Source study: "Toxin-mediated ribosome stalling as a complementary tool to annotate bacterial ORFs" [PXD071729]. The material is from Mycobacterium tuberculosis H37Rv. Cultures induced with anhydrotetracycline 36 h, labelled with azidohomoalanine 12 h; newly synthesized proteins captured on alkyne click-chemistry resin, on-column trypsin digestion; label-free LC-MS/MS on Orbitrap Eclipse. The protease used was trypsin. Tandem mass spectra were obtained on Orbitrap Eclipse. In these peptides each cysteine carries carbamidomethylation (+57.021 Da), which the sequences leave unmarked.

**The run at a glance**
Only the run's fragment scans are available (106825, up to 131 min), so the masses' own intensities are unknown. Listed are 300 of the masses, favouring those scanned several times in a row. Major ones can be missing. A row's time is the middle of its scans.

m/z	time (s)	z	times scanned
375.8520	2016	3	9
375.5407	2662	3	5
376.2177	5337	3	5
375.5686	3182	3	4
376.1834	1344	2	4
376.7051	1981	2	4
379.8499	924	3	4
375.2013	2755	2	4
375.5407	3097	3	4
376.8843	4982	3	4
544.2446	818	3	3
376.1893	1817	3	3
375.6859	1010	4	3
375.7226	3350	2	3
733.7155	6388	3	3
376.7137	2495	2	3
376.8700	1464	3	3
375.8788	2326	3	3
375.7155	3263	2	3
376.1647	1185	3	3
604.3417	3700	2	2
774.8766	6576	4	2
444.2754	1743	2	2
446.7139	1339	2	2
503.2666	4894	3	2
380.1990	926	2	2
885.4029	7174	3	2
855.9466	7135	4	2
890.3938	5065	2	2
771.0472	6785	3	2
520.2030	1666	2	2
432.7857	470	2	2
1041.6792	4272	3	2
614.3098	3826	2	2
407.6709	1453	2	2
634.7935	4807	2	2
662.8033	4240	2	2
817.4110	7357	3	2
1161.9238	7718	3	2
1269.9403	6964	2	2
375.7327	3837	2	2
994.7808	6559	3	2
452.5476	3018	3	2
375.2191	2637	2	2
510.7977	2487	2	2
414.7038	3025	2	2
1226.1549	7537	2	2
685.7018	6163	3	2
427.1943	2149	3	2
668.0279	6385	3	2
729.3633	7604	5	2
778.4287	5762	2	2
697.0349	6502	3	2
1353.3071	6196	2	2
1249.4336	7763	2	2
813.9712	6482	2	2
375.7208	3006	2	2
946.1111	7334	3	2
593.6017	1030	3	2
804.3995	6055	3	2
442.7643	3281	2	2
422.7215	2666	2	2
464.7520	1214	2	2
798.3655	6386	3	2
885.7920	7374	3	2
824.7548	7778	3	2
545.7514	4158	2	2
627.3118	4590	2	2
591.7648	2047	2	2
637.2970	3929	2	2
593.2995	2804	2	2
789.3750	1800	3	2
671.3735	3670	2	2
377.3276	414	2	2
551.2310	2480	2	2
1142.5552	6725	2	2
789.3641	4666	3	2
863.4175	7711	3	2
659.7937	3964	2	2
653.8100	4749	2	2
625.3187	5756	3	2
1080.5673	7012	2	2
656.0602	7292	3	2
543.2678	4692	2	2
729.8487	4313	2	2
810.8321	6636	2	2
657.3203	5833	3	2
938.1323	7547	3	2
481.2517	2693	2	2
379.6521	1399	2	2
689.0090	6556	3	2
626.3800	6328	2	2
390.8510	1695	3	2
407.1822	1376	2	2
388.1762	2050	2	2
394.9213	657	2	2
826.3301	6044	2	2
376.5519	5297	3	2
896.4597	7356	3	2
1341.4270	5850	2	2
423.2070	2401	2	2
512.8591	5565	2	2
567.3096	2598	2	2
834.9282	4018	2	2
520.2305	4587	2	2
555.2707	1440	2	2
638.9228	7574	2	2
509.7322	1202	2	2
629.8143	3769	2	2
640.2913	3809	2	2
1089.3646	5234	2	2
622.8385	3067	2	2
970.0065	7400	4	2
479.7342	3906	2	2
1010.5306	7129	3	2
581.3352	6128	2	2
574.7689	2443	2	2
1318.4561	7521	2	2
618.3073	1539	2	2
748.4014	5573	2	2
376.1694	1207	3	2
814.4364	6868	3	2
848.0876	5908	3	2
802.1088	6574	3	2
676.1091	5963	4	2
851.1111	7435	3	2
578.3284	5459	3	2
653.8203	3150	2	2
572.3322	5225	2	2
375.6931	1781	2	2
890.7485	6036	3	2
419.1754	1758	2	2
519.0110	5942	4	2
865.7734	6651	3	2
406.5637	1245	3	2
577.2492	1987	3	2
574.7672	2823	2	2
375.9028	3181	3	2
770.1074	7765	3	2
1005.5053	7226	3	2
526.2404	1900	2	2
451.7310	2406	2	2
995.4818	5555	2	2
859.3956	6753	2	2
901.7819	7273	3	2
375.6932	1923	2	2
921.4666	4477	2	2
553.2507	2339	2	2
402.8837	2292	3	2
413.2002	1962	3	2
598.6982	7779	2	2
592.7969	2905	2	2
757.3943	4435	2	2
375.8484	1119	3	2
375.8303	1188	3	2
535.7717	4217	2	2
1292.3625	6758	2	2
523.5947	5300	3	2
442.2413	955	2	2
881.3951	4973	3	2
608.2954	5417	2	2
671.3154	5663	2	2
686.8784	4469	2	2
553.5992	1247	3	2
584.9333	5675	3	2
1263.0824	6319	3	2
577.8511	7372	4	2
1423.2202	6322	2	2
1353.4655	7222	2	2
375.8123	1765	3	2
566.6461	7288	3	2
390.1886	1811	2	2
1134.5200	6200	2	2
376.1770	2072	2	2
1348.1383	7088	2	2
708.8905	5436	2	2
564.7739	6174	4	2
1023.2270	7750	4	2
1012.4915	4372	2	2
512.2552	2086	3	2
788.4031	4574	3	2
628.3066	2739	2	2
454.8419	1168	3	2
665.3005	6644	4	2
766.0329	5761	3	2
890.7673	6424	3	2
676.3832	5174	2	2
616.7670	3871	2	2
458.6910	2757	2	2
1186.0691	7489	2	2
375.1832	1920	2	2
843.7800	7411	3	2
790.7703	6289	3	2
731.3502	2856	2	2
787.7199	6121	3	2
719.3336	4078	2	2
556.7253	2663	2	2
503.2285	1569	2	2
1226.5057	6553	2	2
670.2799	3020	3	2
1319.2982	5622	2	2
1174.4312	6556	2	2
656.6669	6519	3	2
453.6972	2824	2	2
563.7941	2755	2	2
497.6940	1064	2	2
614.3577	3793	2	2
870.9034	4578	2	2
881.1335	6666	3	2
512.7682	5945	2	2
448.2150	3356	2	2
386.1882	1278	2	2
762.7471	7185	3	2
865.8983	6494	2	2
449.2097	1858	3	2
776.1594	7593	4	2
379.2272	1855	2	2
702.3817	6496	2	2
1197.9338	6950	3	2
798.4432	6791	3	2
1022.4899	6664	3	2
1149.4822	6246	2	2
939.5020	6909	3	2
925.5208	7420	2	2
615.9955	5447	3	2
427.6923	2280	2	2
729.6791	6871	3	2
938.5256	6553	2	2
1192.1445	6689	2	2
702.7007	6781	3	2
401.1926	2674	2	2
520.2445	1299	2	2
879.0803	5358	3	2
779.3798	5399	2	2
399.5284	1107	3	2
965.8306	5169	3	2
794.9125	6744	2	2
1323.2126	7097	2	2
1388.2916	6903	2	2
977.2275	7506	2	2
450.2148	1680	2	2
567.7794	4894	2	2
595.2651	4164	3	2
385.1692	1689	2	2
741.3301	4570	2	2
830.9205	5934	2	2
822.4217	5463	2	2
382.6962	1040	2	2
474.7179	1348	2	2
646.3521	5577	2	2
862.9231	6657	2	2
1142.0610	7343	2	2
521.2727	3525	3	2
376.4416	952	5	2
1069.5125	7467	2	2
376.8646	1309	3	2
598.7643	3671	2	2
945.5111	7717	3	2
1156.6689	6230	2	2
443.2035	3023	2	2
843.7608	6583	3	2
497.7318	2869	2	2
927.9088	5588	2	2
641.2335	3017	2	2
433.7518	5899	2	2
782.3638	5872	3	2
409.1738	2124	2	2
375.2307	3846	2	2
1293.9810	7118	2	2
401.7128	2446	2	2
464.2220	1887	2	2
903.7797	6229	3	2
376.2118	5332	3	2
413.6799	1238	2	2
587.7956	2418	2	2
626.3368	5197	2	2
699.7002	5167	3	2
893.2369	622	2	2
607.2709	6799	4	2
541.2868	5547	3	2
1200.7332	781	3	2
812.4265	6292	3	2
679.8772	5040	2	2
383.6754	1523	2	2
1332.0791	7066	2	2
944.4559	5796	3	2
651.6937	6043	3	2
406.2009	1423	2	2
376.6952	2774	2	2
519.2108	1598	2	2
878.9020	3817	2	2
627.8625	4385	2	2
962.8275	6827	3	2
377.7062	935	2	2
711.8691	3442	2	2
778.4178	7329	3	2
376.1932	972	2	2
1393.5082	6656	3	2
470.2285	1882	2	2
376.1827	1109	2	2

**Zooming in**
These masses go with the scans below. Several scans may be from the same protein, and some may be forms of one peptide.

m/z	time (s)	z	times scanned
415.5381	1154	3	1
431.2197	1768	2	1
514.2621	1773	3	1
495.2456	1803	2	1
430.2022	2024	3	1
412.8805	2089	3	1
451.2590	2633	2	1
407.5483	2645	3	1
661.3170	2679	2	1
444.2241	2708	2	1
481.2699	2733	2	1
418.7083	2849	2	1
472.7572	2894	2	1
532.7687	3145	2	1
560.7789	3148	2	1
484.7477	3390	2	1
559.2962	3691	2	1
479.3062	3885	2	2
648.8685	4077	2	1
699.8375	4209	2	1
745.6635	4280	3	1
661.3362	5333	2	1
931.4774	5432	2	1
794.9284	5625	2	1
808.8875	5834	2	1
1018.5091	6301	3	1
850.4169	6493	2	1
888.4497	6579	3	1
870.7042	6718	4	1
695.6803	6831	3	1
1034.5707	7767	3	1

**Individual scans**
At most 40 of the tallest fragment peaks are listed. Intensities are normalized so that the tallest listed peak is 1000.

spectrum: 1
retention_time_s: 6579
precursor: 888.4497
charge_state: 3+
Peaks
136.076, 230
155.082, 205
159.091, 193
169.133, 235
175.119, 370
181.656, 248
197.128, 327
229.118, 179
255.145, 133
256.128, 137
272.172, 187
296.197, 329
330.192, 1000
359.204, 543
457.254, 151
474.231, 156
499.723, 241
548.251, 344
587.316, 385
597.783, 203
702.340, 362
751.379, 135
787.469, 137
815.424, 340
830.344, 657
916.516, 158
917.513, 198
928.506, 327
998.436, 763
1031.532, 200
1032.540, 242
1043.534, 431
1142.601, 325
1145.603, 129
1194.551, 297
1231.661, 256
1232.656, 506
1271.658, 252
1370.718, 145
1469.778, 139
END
Leading candidate: YAASHDGQPAPVVVEVDLLDLDSPR, secure
Peaks accounted for: 175.119: y1, 272.172: y2, 359.204: y3, 474.231: y4, 587.316: y5, 702.340: y6, 815.424: y7, 928.506: y8, 1043.534: y9, 1142.601: y10, 1271.658: y11, 1370.718: y12, 1469.778: y13, 917.513: y17(2+), 830.344: b8, 998.436: b10, 499.723: b10(2+), 548.251: b11(2+), 1194.551: b12, 597.783: b12(2+), 255.145: y2-NH3, 169.133: int PV-CO, 197.128: int PV, 229.118: int VE, 296.197: int PVV, 136.076: imm(Y)

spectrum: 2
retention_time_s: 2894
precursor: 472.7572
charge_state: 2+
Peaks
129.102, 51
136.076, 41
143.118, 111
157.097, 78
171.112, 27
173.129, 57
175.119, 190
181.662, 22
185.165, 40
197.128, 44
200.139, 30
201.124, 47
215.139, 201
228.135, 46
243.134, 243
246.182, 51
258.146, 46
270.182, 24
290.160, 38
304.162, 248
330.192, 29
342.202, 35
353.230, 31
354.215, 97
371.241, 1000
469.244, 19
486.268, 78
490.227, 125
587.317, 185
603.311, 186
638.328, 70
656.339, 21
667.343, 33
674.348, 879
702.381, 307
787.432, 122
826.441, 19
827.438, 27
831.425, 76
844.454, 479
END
Leading candidate: LEVIADER, secure
Peaks accounted for: 175.119: y1, 304.162: y2, 490.227: y4, 603.311: y5, 702.381: y6, 831.425: y7, 243.134: b2, 342.202: b3, 215.139: a2
Likely also present: VGISTDPVR (2+, m/z 472.27): 157.097: b2, 270.182: b3, 371.241: y3, 486.268: y4, 587.317: y5, 674.348: y6, 787.432: y7, 844.454: y8

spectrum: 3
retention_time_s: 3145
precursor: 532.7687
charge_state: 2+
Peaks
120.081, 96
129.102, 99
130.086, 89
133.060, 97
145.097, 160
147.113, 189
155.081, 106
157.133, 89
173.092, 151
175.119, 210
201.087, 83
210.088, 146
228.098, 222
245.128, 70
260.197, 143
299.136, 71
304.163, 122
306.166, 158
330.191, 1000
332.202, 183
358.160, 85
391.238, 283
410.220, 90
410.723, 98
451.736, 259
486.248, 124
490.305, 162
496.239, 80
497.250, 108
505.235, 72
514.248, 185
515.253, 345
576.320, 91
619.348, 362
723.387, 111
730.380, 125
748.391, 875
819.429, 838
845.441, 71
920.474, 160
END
Leading candidate: GSTAEEVMLK, secure
Peaks accounted for: 147.113: y1, 260.197: y2, 391.238: y3, 490.305: y4, 619.348: y5, 748.391: y6, 819.429: y7, 410.220: y7(2+), 920.474: y8, 129.102: y1-H2O, 130.086: y1-NH3, 730.380: y6-H2O, 451.736: y8-H2O(2+), 228.098: b3-H2O, 299.136: b4-H2O, 145.097: int TA-CO, 155.081: int TA-H2O, 173.092: int TA, 201.087: int AE, 358.160: int EEV

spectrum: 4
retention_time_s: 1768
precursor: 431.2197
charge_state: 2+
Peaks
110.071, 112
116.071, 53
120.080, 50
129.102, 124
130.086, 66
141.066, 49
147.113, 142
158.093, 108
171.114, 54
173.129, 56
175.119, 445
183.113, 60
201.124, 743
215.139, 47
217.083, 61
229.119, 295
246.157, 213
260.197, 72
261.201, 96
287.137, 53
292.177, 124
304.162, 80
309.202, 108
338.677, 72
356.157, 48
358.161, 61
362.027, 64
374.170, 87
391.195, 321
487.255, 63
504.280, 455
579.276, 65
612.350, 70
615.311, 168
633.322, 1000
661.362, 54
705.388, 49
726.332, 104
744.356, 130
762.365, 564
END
Leading candidate: VEELSER, secure
Peaks accounted for: 175.119: y1, 304.162: y2, 391.195: y3, 504.280: y4, 633.322: y5, 762.365: y6, 229.119: b2, 358.161: b3, 158.093: y1-NH3, 287.137: y2-NH3, 374.170: y3-NH3, 487.255: y4-NH3, 615.311: y5-H2O, 744.356: y6-H2O, 201.124: a2, 217.083: int SE

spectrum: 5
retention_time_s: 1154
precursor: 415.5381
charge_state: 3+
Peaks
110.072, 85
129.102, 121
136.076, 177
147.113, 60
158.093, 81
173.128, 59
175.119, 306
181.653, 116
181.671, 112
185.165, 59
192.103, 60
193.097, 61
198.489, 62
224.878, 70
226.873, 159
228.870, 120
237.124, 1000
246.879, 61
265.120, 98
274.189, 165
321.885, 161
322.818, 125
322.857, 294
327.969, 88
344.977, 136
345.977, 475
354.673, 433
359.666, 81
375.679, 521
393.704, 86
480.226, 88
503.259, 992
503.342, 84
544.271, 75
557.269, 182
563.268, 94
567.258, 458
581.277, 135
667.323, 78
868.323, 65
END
Leading candidate: unidentified

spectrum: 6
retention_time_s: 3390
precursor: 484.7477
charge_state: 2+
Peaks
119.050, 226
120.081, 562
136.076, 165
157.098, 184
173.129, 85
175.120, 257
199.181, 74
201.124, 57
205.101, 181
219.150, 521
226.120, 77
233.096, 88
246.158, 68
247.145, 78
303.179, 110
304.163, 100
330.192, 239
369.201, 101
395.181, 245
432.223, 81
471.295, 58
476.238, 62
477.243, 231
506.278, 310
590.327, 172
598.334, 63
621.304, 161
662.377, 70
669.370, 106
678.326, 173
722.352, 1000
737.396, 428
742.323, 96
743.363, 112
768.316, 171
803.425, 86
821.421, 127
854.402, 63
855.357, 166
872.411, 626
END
Leading candidate: FVTDTMVR, secure
Peaks accounted for: 175.120: y1, 506.278: y4, 621.304: y5, 722.352: y6, 821.421: y7, 247.145: b2, 219.150: a2, 476.238: p-NH3(2+), 120.081: imm(F)

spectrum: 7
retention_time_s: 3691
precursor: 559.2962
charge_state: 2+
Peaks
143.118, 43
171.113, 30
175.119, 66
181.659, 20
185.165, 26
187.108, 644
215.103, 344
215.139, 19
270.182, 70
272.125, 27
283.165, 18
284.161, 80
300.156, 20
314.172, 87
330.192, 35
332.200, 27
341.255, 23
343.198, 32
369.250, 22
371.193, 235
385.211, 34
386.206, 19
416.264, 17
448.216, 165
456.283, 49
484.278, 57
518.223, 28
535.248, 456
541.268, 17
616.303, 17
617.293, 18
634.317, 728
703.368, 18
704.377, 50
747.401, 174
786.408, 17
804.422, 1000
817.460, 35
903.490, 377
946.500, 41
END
Leading candidate: DVVGIVSGSER, secure
Peaks accounted for: 175.119: y1, 448.216: y4, 535.248: y5, 634.317: y6, 747.401: y7, 804.422: y8, 903.490: y9, 215.103: b2, 314.172: b3, 371.193: b4, 484.278: b5, 518.223: y5-NH3, 616.303: y6-H2O, 617.293: y6-NH3, 786.408: y8-H2O, 187.108: a2, 343.198: a4, 456.283: a5, 143.118: int GI-CO, 171.113: int GI, 270.182: int VGI, 369.250: int VVGI

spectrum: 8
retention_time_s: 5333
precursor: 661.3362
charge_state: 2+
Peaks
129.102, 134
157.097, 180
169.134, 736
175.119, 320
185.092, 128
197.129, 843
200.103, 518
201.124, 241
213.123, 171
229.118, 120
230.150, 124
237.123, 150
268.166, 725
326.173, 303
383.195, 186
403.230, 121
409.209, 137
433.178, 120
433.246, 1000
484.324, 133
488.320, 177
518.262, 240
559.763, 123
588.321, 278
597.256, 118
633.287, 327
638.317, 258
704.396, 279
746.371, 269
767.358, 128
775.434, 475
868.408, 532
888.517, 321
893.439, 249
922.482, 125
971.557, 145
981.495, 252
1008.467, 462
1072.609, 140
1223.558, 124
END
Leading candidate: [+42.0106]-VAQITEGTAFDK, probable
Peaks accounted for: 409.209: y3, 638.317: y6, 767.358: y7, 868.408: y8, 981.495: y9, 213.123: b2, 129.102: y1-H2O
Likely also present: SPTM[+15.9949]LATDLSLR (2+, m/z 660.85): 175.119: y1, 185.092: b2, 433.178: b4, 488.320: y4, 704.396: y6, 775.434: y7, 888.517: y8

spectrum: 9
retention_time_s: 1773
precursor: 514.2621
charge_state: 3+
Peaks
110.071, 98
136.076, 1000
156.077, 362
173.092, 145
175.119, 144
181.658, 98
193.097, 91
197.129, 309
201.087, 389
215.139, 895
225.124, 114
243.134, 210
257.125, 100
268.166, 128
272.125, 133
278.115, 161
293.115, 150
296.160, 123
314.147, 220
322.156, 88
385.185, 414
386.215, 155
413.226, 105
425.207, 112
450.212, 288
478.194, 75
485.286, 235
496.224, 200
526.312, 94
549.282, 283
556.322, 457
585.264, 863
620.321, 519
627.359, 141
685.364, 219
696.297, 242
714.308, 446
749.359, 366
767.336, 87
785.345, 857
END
Leading candidate: IM[+15.9949]HGAGGTTATLTHR isolated at M+1, favoured
Peaks accounted for: 175.119: y1, 413.226: y3, 526.312: y4, 627.359: y5, 197.129: b2-CH4SO, 110.071: imm(H)

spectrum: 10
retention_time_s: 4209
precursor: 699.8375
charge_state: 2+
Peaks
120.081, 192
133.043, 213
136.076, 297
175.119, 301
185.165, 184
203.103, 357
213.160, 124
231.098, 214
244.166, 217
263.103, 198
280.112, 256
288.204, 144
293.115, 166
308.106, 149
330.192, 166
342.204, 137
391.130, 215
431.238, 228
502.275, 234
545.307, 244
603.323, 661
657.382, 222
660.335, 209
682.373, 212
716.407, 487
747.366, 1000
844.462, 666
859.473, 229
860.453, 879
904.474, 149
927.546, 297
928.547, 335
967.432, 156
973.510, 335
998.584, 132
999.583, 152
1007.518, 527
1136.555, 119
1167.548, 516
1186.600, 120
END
Leading candidate: FDYEQLTAGQAR, secure
Peaks accounted for: 175.119: y1, 431.238: y4, 502.275: y5, 603.323: y6, 716.407: y7, 844.462: y8, 973.510: y9, 263.103: b2, 120.081: imm(F), 136.076: imm(Y)

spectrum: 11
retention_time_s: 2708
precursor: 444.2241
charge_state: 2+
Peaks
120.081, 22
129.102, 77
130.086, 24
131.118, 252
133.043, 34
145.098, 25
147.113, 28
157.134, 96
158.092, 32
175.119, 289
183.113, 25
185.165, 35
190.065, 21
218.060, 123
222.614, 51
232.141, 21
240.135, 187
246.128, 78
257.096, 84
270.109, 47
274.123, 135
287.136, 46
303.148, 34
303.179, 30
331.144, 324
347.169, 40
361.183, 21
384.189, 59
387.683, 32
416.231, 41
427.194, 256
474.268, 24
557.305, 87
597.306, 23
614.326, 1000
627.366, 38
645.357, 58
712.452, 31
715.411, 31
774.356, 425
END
Leading candidate: LCGLPGDR, secure
Peaks accounted for: 175.119: y1, 347.169: y3, 222.614: y4(2+), 557.305: y5, 614.326: y6, 774.356: y7, 387.683: y7(2+), 274.123: b2, 331.144: b3, 158.092: y1-NH3, 427.194: y4-NH3, 597.306: y6-NH3, 246.128: a2, 303.148: a3, 190.065: int CG-CO, 218.060: int CG, 270.109: int PGD, 133.043: imm(C(cam))

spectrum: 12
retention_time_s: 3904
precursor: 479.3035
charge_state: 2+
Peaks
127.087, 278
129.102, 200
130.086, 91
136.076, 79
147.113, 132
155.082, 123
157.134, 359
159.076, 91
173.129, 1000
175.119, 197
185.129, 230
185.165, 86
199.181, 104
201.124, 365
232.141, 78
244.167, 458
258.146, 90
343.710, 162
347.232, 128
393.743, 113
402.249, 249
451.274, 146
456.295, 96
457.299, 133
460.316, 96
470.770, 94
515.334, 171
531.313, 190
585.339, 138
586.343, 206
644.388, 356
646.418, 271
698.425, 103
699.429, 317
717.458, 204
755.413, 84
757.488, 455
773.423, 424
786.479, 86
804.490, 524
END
Leading candidate: TVLLSTVPK, secure
Peaks accounted for: 147.113: y1, 244.167: y2, 531.313: y5, 644.388: y6, 757.488: y7, 201.124: b2, 129.102: y1-H2O, 130.086: y1-NH3, 173.129: a2
Likely also present: TGVIEALPR (2+, m/z 478.28): 159.076: b2, 175.119: y1, 258.146: b3, 456.295: y4, 585.339: y5, 698.425: y6

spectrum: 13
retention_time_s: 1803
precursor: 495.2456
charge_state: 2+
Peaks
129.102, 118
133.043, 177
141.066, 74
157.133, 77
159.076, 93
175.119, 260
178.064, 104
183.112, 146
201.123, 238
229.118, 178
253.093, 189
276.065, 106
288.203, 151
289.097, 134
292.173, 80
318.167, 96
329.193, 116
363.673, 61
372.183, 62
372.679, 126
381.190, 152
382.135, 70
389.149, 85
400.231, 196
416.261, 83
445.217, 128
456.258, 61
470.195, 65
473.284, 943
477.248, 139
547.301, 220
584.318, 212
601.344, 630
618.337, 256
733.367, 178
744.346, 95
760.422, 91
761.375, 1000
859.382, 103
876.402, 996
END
Leading candidate: LDCQGQIR, secure
Peaks accounted for: 175.119: y1, 288.203: y2, 416.261: y3, 473.284: y4, 601.344: y5, 761.375: y6, 381.190: y6(2+), 876.402: y7, 229.118: b2, 389.149: b3, 456.258: y4-NH3, 584.318: y5-NH3, 744.346: y6-NH3, 372.679: y6-NH3(2+), 859.382: y7-NH3, 201.123: a2, 276.065: int DC, 289.097: int CQ, 133.043: imm(C(cam))
Likely also present: DHEENKDAFAGPR (3+, m/z 495.90): 253.093: b2, 329.193: y3, 382.135: b3, 400.231: y4, 547.301: y5, 618.337: y6, 733.367: y7

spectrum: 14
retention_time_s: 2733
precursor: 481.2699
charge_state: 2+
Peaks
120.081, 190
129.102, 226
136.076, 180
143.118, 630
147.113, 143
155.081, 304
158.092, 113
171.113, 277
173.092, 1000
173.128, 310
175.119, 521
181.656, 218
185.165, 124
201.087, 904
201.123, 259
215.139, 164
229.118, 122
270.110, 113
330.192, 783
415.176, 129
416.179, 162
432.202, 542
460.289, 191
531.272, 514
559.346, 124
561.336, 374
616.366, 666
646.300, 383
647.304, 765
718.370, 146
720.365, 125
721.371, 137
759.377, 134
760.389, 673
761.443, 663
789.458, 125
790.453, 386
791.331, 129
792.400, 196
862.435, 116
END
Leading candidate: AESLTVVSR, secure
Peaks accounted for: 175.119: y1, 460.289: y4, 561.336: y5, 201.087: b2, 158.092: y1-NH3, 270.110: b3-H2O, 173.092: a2

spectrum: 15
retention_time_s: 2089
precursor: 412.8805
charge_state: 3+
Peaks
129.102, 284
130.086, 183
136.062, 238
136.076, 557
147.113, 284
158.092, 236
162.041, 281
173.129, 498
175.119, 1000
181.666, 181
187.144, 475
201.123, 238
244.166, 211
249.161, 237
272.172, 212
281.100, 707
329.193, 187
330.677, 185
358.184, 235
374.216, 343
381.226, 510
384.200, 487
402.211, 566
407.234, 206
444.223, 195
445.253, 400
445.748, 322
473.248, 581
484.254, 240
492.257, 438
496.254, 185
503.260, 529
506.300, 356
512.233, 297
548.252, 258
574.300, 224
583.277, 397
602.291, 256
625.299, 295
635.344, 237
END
Leading candidate: RGSTAEEVM[+15.9949]LK, secure
Peaks accounted for: 147.113: y1, 407.234: y3, 506.300: y4, 635.344: y5, 402.211: b4, 473.248: b5, 602.291: b6, 129.102: y1-H2O, 130.086: y1-NH3, 384.200: b4-H2O, 374.216: a4, 445.253: a5, 574.300: a6

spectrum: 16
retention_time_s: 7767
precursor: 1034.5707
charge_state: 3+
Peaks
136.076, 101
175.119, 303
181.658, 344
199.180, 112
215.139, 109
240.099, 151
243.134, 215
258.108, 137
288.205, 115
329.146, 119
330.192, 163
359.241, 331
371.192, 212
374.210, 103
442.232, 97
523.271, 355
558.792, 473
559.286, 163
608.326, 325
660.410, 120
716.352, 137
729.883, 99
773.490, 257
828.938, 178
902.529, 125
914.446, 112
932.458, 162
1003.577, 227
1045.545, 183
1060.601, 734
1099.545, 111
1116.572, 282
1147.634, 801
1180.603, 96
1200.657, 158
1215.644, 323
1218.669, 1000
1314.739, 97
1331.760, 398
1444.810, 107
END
Leading candidate: LIM[+15.9949]GTGGATNLAVLEQALIASGTELTTVAIR isolated at M+1, secure
Peaks accounted for: 175.119: y1, 288.205: y2, 359.241: y3, 660.410: y6, 773.490: y7, 902.529: y8, 1003.577: y9, 1060.601: y10, 1147.634: y11, 1218.669: y12, 1331.760: y13, 374.210: b3, 932.458: b10, 1045.545: b11, 1116.572: b12, 1215.644: b13, 1200.657: y12-H2O, 1314.739: y13-NH3, 914.446: b10-H2O, 1099.545: b12-NH3, 199.180: a2, 215.139: int LT, 240.099: int EQ-H2O, 243.134: int LE, 258.108: int EQ, 329.146: int EQA, 371.192: int LEQ, 442.232: int LEQA

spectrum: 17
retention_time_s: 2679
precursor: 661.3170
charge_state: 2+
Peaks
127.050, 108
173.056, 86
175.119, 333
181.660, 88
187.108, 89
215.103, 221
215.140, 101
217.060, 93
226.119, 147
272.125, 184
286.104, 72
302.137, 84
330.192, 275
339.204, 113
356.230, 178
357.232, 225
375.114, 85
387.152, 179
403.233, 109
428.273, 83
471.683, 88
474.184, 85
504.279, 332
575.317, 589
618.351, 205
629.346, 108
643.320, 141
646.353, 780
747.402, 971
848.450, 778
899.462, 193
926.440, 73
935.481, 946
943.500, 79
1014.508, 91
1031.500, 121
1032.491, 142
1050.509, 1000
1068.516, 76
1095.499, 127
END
Leading candidate: GDVDSTTAATLDR, secure
Peaks accounted for: 175.119: y1, 403.233: y3, 504.279: y4, 575.317: y5, 646.353: y6, 747.402: y7, 848.450: y8, 935.481: y9, 1050.509: y10, 173.056: b2, 272.125: b3, 387.152: b4, 474.184: b5, 1032.491: b11, 187.108: int DV-CO, 215.103: int DV, 215.140: int TL, 302.137: int VDS

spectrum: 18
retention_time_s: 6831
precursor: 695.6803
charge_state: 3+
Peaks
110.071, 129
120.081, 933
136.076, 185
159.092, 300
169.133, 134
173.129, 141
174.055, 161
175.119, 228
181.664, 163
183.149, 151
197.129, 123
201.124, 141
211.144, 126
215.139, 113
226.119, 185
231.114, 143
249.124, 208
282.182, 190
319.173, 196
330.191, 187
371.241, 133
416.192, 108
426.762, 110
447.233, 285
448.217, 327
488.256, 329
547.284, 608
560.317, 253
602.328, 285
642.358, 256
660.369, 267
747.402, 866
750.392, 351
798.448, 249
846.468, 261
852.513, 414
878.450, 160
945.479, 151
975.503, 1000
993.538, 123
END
Leading candidate: AAFQQTIDSEFVSLVESGR isolated at M+1, favoured
Peaks accounted for: 175.119: y1, 319.173: y3, 448.217: y4, 547.284: y5, 660.369: y6, 747.402: y7, 846.468: y8, 993.538: y9, 642.358: y6-H2O, 120.081: imm(F)

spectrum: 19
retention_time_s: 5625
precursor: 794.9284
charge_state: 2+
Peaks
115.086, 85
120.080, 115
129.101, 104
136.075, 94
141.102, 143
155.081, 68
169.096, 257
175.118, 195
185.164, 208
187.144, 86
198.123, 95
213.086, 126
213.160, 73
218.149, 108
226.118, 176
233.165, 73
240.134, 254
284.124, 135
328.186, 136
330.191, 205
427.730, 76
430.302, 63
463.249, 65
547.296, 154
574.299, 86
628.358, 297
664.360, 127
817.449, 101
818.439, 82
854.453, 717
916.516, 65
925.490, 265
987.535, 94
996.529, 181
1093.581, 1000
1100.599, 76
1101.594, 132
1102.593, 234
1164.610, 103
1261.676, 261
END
Leading candidate: LVDPAPAAPEGPWLR, secure
Peaks accounted for: 175.118: y1, 628.358: y5, 854.453: y7, 427.730: y7(2+), 925.490: y8, 463.249: y8(2+), 996.529: y9, 1093.581: y10, 547.296: y10(2+), 1164.610: y11, 1261.676: y12, 213.160: b2, 328.186: b3, 664.360: b7, 574.299: y11-NH3(2+), 185.164: a2, 141.102: int PA-CO, 155.081: int GP, 169.096: int PA, 213.086: int DP, 240.134: int APA, 284.124: int DPA

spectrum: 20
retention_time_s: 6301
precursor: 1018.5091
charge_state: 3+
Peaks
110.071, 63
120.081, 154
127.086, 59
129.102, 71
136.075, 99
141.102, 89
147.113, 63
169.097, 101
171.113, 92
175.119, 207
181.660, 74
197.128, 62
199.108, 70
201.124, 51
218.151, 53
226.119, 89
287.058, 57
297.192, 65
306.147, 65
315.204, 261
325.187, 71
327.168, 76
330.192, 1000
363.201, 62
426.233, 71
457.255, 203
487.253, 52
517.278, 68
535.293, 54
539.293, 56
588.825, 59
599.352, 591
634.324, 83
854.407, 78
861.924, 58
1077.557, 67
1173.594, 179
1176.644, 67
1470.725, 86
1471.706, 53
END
Leading candidate: TPAGVIVSHTNVIANVTQSM[+15.9949]YGYFGDPAK, probable
Peaks accounted for: 147.113: y1, 218.151: y2, 315.204: y3, 487.253: y5, 634.324: y6, 854.407: y8, 199.108: b2, 327.168: b4, 426.233: b5, 1077.557: b11, 539.293: b11(2+), 1176.644: b12, 588.825: b12(2+), 129.102: y1-H2O, 201.124: y2-NH3, 297.192: y3-H2O, 171.113: a2, 226.119: int PAG, 325.187: int PAGV, 110.071: imm(H), 120.081: imm(F), 136.075: imm(Y)

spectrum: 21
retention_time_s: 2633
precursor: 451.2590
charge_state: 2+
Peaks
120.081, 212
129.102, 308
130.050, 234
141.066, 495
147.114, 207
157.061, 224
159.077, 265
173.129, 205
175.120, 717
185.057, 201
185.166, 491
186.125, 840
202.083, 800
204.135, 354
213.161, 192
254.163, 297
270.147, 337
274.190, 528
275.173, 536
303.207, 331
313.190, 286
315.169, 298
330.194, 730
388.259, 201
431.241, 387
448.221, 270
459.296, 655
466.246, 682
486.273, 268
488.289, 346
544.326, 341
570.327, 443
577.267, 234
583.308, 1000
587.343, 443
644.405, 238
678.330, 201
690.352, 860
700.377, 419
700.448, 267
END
Leading candidate: SNLQALAGK, secure
Peaks accounted for: 147.114: y1, 204.135: y2, 275.173: y3, 388.259: y4, 459.296: y5, 700.448: y7, 202.083: b2, 315.169: b3, 129.102: y1-H2O, 186.125: y2-H2O, 570.327: y6-NH3, 185.057: b2-NH3, 313.190: int LQA

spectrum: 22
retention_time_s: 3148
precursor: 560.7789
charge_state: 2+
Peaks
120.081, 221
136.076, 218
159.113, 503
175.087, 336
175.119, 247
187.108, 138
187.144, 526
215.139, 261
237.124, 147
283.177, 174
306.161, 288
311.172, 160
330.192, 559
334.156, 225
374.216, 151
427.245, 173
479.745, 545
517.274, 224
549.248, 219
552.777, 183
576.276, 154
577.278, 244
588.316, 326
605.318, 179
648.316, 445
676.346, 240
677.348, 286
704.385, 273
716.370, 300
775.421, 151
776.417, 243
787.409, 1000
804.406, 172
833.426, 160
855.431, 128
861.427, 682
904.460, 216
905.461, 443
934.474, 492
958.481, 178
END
Leading candidate: FWAQASSPAR, secure
Peaks accounted for: 175.119: y1, 517.274: y5, 588.316: y6, 716.370: y7, 787.409: y8, 334.156: b2, 306.161: a2, 120.081: imm(F)
Likely also present: YPGGVVMAGDR (2+, m/z 561.27): 549.248: y5, 648.316: y6, 804.406: y8, 861.427: y9, 958.481: y10

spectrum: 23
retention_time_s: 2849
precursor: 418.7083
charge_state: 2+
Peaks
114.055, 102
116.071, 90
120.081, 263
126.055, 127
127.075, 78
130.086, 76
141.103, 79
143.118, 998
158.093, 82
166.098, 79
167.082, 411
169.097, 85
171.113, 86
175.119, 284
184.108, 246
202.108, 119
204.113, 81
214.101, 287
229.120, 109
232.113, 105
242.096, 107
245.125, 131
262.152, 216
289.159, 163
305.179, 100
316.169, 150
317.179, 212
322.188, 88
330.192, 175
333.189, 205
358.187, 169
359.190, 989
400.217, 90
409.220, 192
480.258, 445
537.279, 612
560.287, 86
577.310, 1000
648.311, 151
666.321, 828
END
Leading candidate: QMPAFSR, secure
Peaks accounted for: 175.119: y1, 262.152: y2, 409.220: y3, 480.258: y4, 577.310: y5, 289.159: y5(2+), 158.093: y1-NH3, 245.125: y2-NH3, 560.287: y5-NH3, 242.096: b2-H2O, 232.113: a2, 316.169: int PAF, 120.081: imm(F)

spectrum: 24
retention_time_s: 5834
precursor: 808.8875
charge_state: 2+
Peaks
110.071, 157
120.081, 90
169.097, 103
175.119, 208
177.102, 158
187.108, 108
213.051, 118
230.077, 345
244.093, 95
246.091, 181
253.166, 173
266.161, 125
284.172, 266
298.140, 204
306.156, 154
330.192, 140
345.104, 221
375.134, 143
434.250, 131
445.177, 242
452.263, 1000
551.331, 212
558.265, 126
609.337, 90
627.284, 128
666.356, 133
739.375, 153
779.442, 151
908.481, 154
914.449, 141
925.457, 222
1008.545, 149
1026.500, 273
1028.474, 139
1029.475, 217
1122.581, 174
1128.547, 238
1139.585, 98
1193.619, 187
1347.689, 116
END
Leading candidate: GFADSLTWSQVYSR, probable
Peaks accounted for: 175.119: y1, 739.375: y6, 925.457: y7, 1026.500: y8, 1139.585: y9, 177.102: a2, 120.081: imm(F)
Likely also present: NDDEPAEM[+15.9949]LSIADVEIDVPAHK (3+, m/z 808.71): 230.077: b2, 284.172: y2, 345.104: b3, 452.263: y4, 551.331: y5, 666.356: y6, 779.442: y7, 908.481: y8, 1122.581: y10, 1193.619: y11

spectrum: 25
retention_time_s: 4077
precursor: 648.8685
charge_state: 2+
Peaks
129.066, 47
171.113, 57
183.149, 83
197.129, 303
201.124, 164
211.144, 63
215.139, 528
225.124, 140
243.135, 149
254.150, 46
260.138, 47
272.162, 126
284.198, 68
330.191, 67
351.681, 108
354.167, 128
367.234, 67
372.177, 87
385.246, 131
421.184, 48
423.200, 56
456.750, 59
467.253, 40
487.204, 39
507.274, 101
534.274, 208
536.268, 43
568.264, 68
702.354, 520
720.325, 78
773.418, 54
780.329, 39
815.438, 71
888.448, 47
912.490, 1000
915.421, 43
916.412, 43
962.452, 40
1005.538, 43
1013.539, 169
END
Leading candidate: LGITPLPNTAGSR, probable
Peaks accounted for: 702.354: y7, 351.681: y7(2+), 815.438: y8, 912.490: y9, 456.750: y9(2+), 1013.539: y10, 507.274: y10(2+), 171.113: b2, 284.198: b3, 385.246: b4, 367.234: b4-H2O, 129.066: int AG, 183.149: int PL-CO, 197.129: int IT-H2O, 211.144: int PL, 215.139: int IT, 254.150: int GIT-H2O, 272.162: int GIT

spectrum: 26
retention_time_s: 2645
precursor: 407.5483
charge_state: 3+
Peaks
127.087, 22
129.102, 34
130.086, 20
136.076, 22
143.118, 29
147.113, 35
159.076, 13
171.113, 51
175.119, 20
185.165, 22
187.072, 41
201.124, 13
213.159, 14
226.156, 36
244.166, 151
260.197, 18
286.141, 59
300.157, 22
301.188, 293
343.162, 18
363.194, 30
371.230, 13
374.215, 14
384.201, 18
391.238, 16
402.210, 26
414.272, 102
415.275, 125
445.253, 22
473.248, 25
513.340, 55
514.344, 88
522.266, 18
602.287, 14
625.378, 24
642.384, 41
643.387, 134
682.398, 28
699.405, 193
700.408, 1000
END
Against scan 15, this peptide measures about 16.00 Da lighter. Shared peaks include scan 15's b4, b5, b6 and y1. Shifted by that mass: that scan's y3 to 391.238.
Leading candidate: RGSTAEEVMLK, probable
Peaks accounted for: 147.113: y1, 260.197: y2, 391.238: y3, 402.210: b4, 473.248: b5, 602.287: b6, 129.102: y1-H2O, 130.086: y1-NH3, 374.215: y3-NH3, 384.201: b4-H2O, 445.253: a5
Likely also present: IGEVIGPK (2+, m/z 406.75): 171.113: b2, 244.166: y2, 300.157: b3, 301.188: y3, 414.272: y4, 513.340: y5, 642.384: y6, 699.405: y7

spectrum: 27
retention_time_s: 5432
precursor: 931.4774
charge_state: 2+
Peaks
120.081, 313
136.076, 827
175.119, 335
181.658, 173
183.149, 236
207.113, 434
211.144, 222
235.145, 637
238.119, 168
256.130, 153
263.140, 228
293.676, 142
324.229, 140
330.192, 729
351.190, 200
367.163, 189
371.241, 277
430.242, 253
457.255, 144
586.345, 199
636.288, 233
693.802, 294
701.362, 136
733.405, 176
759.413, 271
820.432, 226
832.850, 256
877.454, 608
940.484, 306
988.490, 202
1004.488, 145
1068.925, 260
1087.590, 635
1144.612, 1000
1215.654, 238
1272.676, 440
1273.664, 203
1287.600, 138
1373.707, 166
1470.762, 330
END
Leading candidate: YVEPTGAGPLGSGTGFPVR, secure
Peaks accounted for: 175.119: y1, 371.241: y3, 733.405: y7, 820.432: y8, 877.454: y9, 1087.590: y11, 1144.612: y12, 1215.654: y13, 1272.676: y14, 1373.707: y15, 1470.762: y16, 263.140: b2, 1287.600: b14, 235.145: a2, 183.149: int PL-CO, 211.144: int PL, 238.119: int PTG-H2O, 256.130: int PTG, 120.081: imm(F), 136.076: imm(Y)

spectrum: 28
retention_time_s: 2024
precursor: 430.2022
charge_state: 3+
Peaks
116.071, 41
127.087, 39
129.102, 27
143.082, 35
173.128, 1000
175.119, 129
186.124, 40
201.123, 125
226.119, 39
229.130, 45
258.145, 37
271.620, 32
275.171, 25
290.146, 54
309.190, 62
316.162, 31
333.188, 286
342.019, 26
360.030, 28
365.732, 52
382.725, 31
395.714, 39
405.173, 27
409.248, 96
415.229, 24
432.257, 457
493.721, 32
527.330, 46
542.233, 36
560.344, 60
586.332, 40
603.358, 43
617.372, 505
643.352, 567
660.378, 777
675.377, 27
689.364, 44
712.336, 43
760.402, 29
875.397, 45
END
Leading candidate: STPQYGIHDDR, probable
Peaks accounted for: 175.119: y1, 290.146: y2, 405.173: y3, 542.233: y4, 271.620: y4(2+), 712.336: y6, 875.397: y7, 493.721: y8-NH3(2+), 258.145: a3

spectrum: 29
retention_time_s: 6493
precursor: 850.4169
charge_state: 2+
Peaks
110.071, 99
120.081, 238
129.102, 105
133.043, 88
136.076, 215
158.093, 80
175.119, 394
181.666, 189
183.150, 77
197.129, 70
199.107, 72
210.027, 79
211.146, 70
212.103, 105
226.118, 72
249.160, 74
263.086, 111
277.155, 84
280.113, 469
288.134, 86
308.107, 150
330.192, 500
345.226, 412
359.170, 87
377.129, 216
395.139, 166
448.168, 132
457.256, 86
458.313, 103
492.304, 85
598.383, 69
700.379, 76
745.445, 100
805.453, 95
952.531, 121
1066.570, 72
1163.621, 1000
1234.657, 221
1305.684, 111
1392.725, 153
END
Leading candidate: CFSAAPNFAFELAVR, secure
Peaks accounted for: 175.119: y1, 345.226: y3, 458.313: y4, 805.453: y7, 952.531: y8, 1066.570: y9, 1163.621: y10, 1234.657: y11, 1305.684: y12, 1392.725: y13, 308.107: b2, 395.139: b3, 158.093: y1-NH3, 377.129: b3-H2O, 448.168: b4-H2O, 133.043: a1, 280.113: a2, 212.103: int PN, 359.170: int PNF, 120.081: imm(F)

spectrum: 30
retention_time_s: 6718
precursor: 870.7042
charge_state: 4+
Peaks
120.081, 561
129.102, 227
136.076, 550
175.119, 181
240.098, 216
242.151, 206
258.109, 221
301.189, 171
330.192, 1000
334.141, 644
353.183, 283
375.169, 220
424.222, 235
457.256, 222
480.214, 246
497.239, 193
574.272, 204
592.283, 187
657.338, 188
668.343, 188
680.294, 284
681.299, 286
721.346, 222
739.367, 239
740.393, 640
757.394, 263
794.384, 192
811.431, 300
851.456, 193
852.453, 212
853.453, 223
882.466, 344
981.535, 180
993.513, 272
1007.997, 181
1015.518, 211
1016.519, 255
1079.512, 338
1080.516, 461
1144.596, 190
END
Leading candidate: FAPYN[+0.9840]LSPTAIRPSYGLAEATLYVAAPEAGAAPK isolated at M+1, uncertain
Peaks accounted for: 740.393: y8, 811.431: y9, 882.466: y10, 981.535: y11, 1144.596: y12, 129.102: y1-H2O, 1016.519: b19-H2O(2+), 240.098: int EAG-H2O, 242.151: int GLA, 258.109: int EAG, 120.081: imm(F), 136.076: imm(Y)

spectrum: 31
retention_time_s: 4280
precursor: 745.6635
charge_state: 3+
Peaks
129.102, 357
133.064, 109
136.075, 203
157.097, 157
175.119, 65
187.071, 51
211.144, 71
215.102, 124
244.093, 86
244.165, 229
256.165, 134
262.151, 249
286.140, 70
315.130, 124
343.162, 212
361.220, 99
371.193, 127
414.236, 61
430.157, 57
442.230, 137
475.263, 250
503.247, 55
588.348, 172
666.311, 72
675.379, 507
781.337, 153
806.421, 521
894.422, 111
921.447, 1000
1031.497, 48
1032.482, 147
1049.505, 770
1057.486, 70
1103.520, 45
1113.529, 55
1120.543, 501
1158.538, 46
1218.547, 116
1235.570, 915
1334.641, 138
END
Leading candidate: ADQQPDSTAYTYIDYGSDPK, probable
Peaks accounted for: 244.165: y2, 503.247: y5, 666.311: y6, 781.337: y7, 894.422: y8, 1057.486: y9, 1158.538: y10, 187.071: b2, 315.130: b3, 129.102: y1-H2O, 215.102: y4-NH3(2+), 136.075: imm(Y)
Likely also present: GVVDAQDMSLNVSR (2+, m/z 745.87): 157.097: b2, 175.119: y1, 256.165: b3, 262.151: y2, 361.220: y3, 371.193: b4, 442.230: b5, 475.263: y4, 588.348: y5, 675.379: y6, 806.421: y7, 921.447: y8, 1049.505: y9, 1120.543: y10, 1235.570: y11, 1334.641: y12

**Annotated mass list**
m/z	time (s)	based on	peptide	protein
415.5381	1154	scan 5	unlabelled	-
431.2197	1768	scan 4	VEELSER	Rv1364c (or a close relative)
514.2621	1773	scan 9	IM[+15.9949]HGAGGTTATLTHR isolated at M+1 (uncertain)	Rv1364c (or a close relative), if the peptide is right
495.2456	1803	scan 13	LDCQGQIR	cei
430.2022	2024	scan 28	STPQYGIHDDR	fadD26
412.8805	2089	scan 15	RGSTAEEVM[+15.9949]LK	fadD26
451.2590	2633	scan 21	SNLQALAGK	embC
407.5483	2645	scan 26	RGSTAEEVMLK	fadD26
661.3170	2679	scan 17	GDVDSTTAATLDR	Rv1364c (or a close relative)
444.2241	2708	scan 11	LCGLPGDR	fadD26
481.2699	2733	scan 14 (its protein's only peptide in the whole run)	AESLTVVSR	Probable PhiRv1 phage protein (O06613) (rests on one peptide)
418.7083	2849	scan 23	QMPAFSR	fadD26
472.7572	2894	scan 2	LEVIADER	thiG
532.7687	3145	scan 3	GSTAEEVMLK	fadD26
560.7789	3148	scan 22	FWAQASSPAR	thiG
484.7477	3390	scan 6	FVTDTMVR	Rv1364c (or a close relative)
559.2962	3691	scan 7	DVVGIVSGSER	fadD26
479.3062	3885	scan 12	TVLLSTVPK	embC
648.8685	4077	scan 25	LGITPLPNTAGSR	thiG
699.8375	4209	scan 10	FDYEQLTAGQAR	fadD26
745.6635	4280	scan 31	ADQQPDSTAYTYIDYGSDPK	fadD26
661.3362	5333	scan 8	[+42.0106]-VAQITEGTAFDK	cei
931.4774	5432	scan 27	YVEPTGAGPLGSGTGFPVR	Rv1364c (or a close relative)
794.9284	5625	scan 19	LVDPAPAAPEGPWLR	fadD26
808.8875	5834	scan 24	GFADSLTWSQVYSR	fadD26
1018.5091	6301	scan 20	TPAGVIVSHTNVIANVTQSM[+15.9949]YGYFGDPAK	fadD26
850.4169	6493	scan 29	CFSAAPNFAFELAVR	fadD26
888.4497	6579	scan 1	YAASHDGQPAPVVVEVDLLDLDSPR	fadD26
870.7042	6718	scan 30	FAPYN[+0.9840]LSPTAIRPSYGLAEATLYVAAPEAGAAPK isolated at M+1 (uncertain)	fadD26, if the peptide is right
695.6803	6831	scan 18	AAFQQTIDSEFVSLVESGR isolated at M+1 (uncertain)	Rv1364c (or a close relative), if the peptide is right
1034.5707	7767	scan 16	LIM[+15.9949]GTGGATNLAVLEQALIASGTELTTVAIR isolated at M+1	thiG

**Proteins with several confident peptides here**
- Scans 1, 3, 7, 10, 11, 15, 19, 20, 23, 24, 26, 28, 29 and 31: 13 peptides of Long-chain-fatty-acid--AMP ligase FadD26 (fadD26, P9WQ43). These scans cover residues 16-49, 59-66, 95-105, 131-162, 179-207, 264-278, 292-302, 352-363, 431-445 and 513-523 of its 583 residues. Scan 30 may belong here too.
- Scans 2, 16, 22 and 25: 4 peptides of Thiazole synthase (thiG, P9WG73). These scans cover residues 17-47, 64-76, 99-106 and 243-252 of its 252 residues.
- Scans 4, 6, 17 and 27: 4 peptides of Multidomain regulatory protein Rv1364c (Rv1364c, P9WLZ7). These scans cover residues 144-150, 295-313, 531-538 and 563-575 of its 653 residues. Each could also come from a close relative. Scans 9 and 18 may belong here too.
- Scans 8 and 13: 2 peptides of Cell envelope integrity protein Cei (cei, I6Y1I5). These scans cover residues 2-13 and 133-140 of its 216 residues.
- Scans 12 and 21: 2 peptides of Probable arabinosyltransferase C (embC, P9WNL5). These scans cover residues 103-111 and 739-747 of its 1094 residues.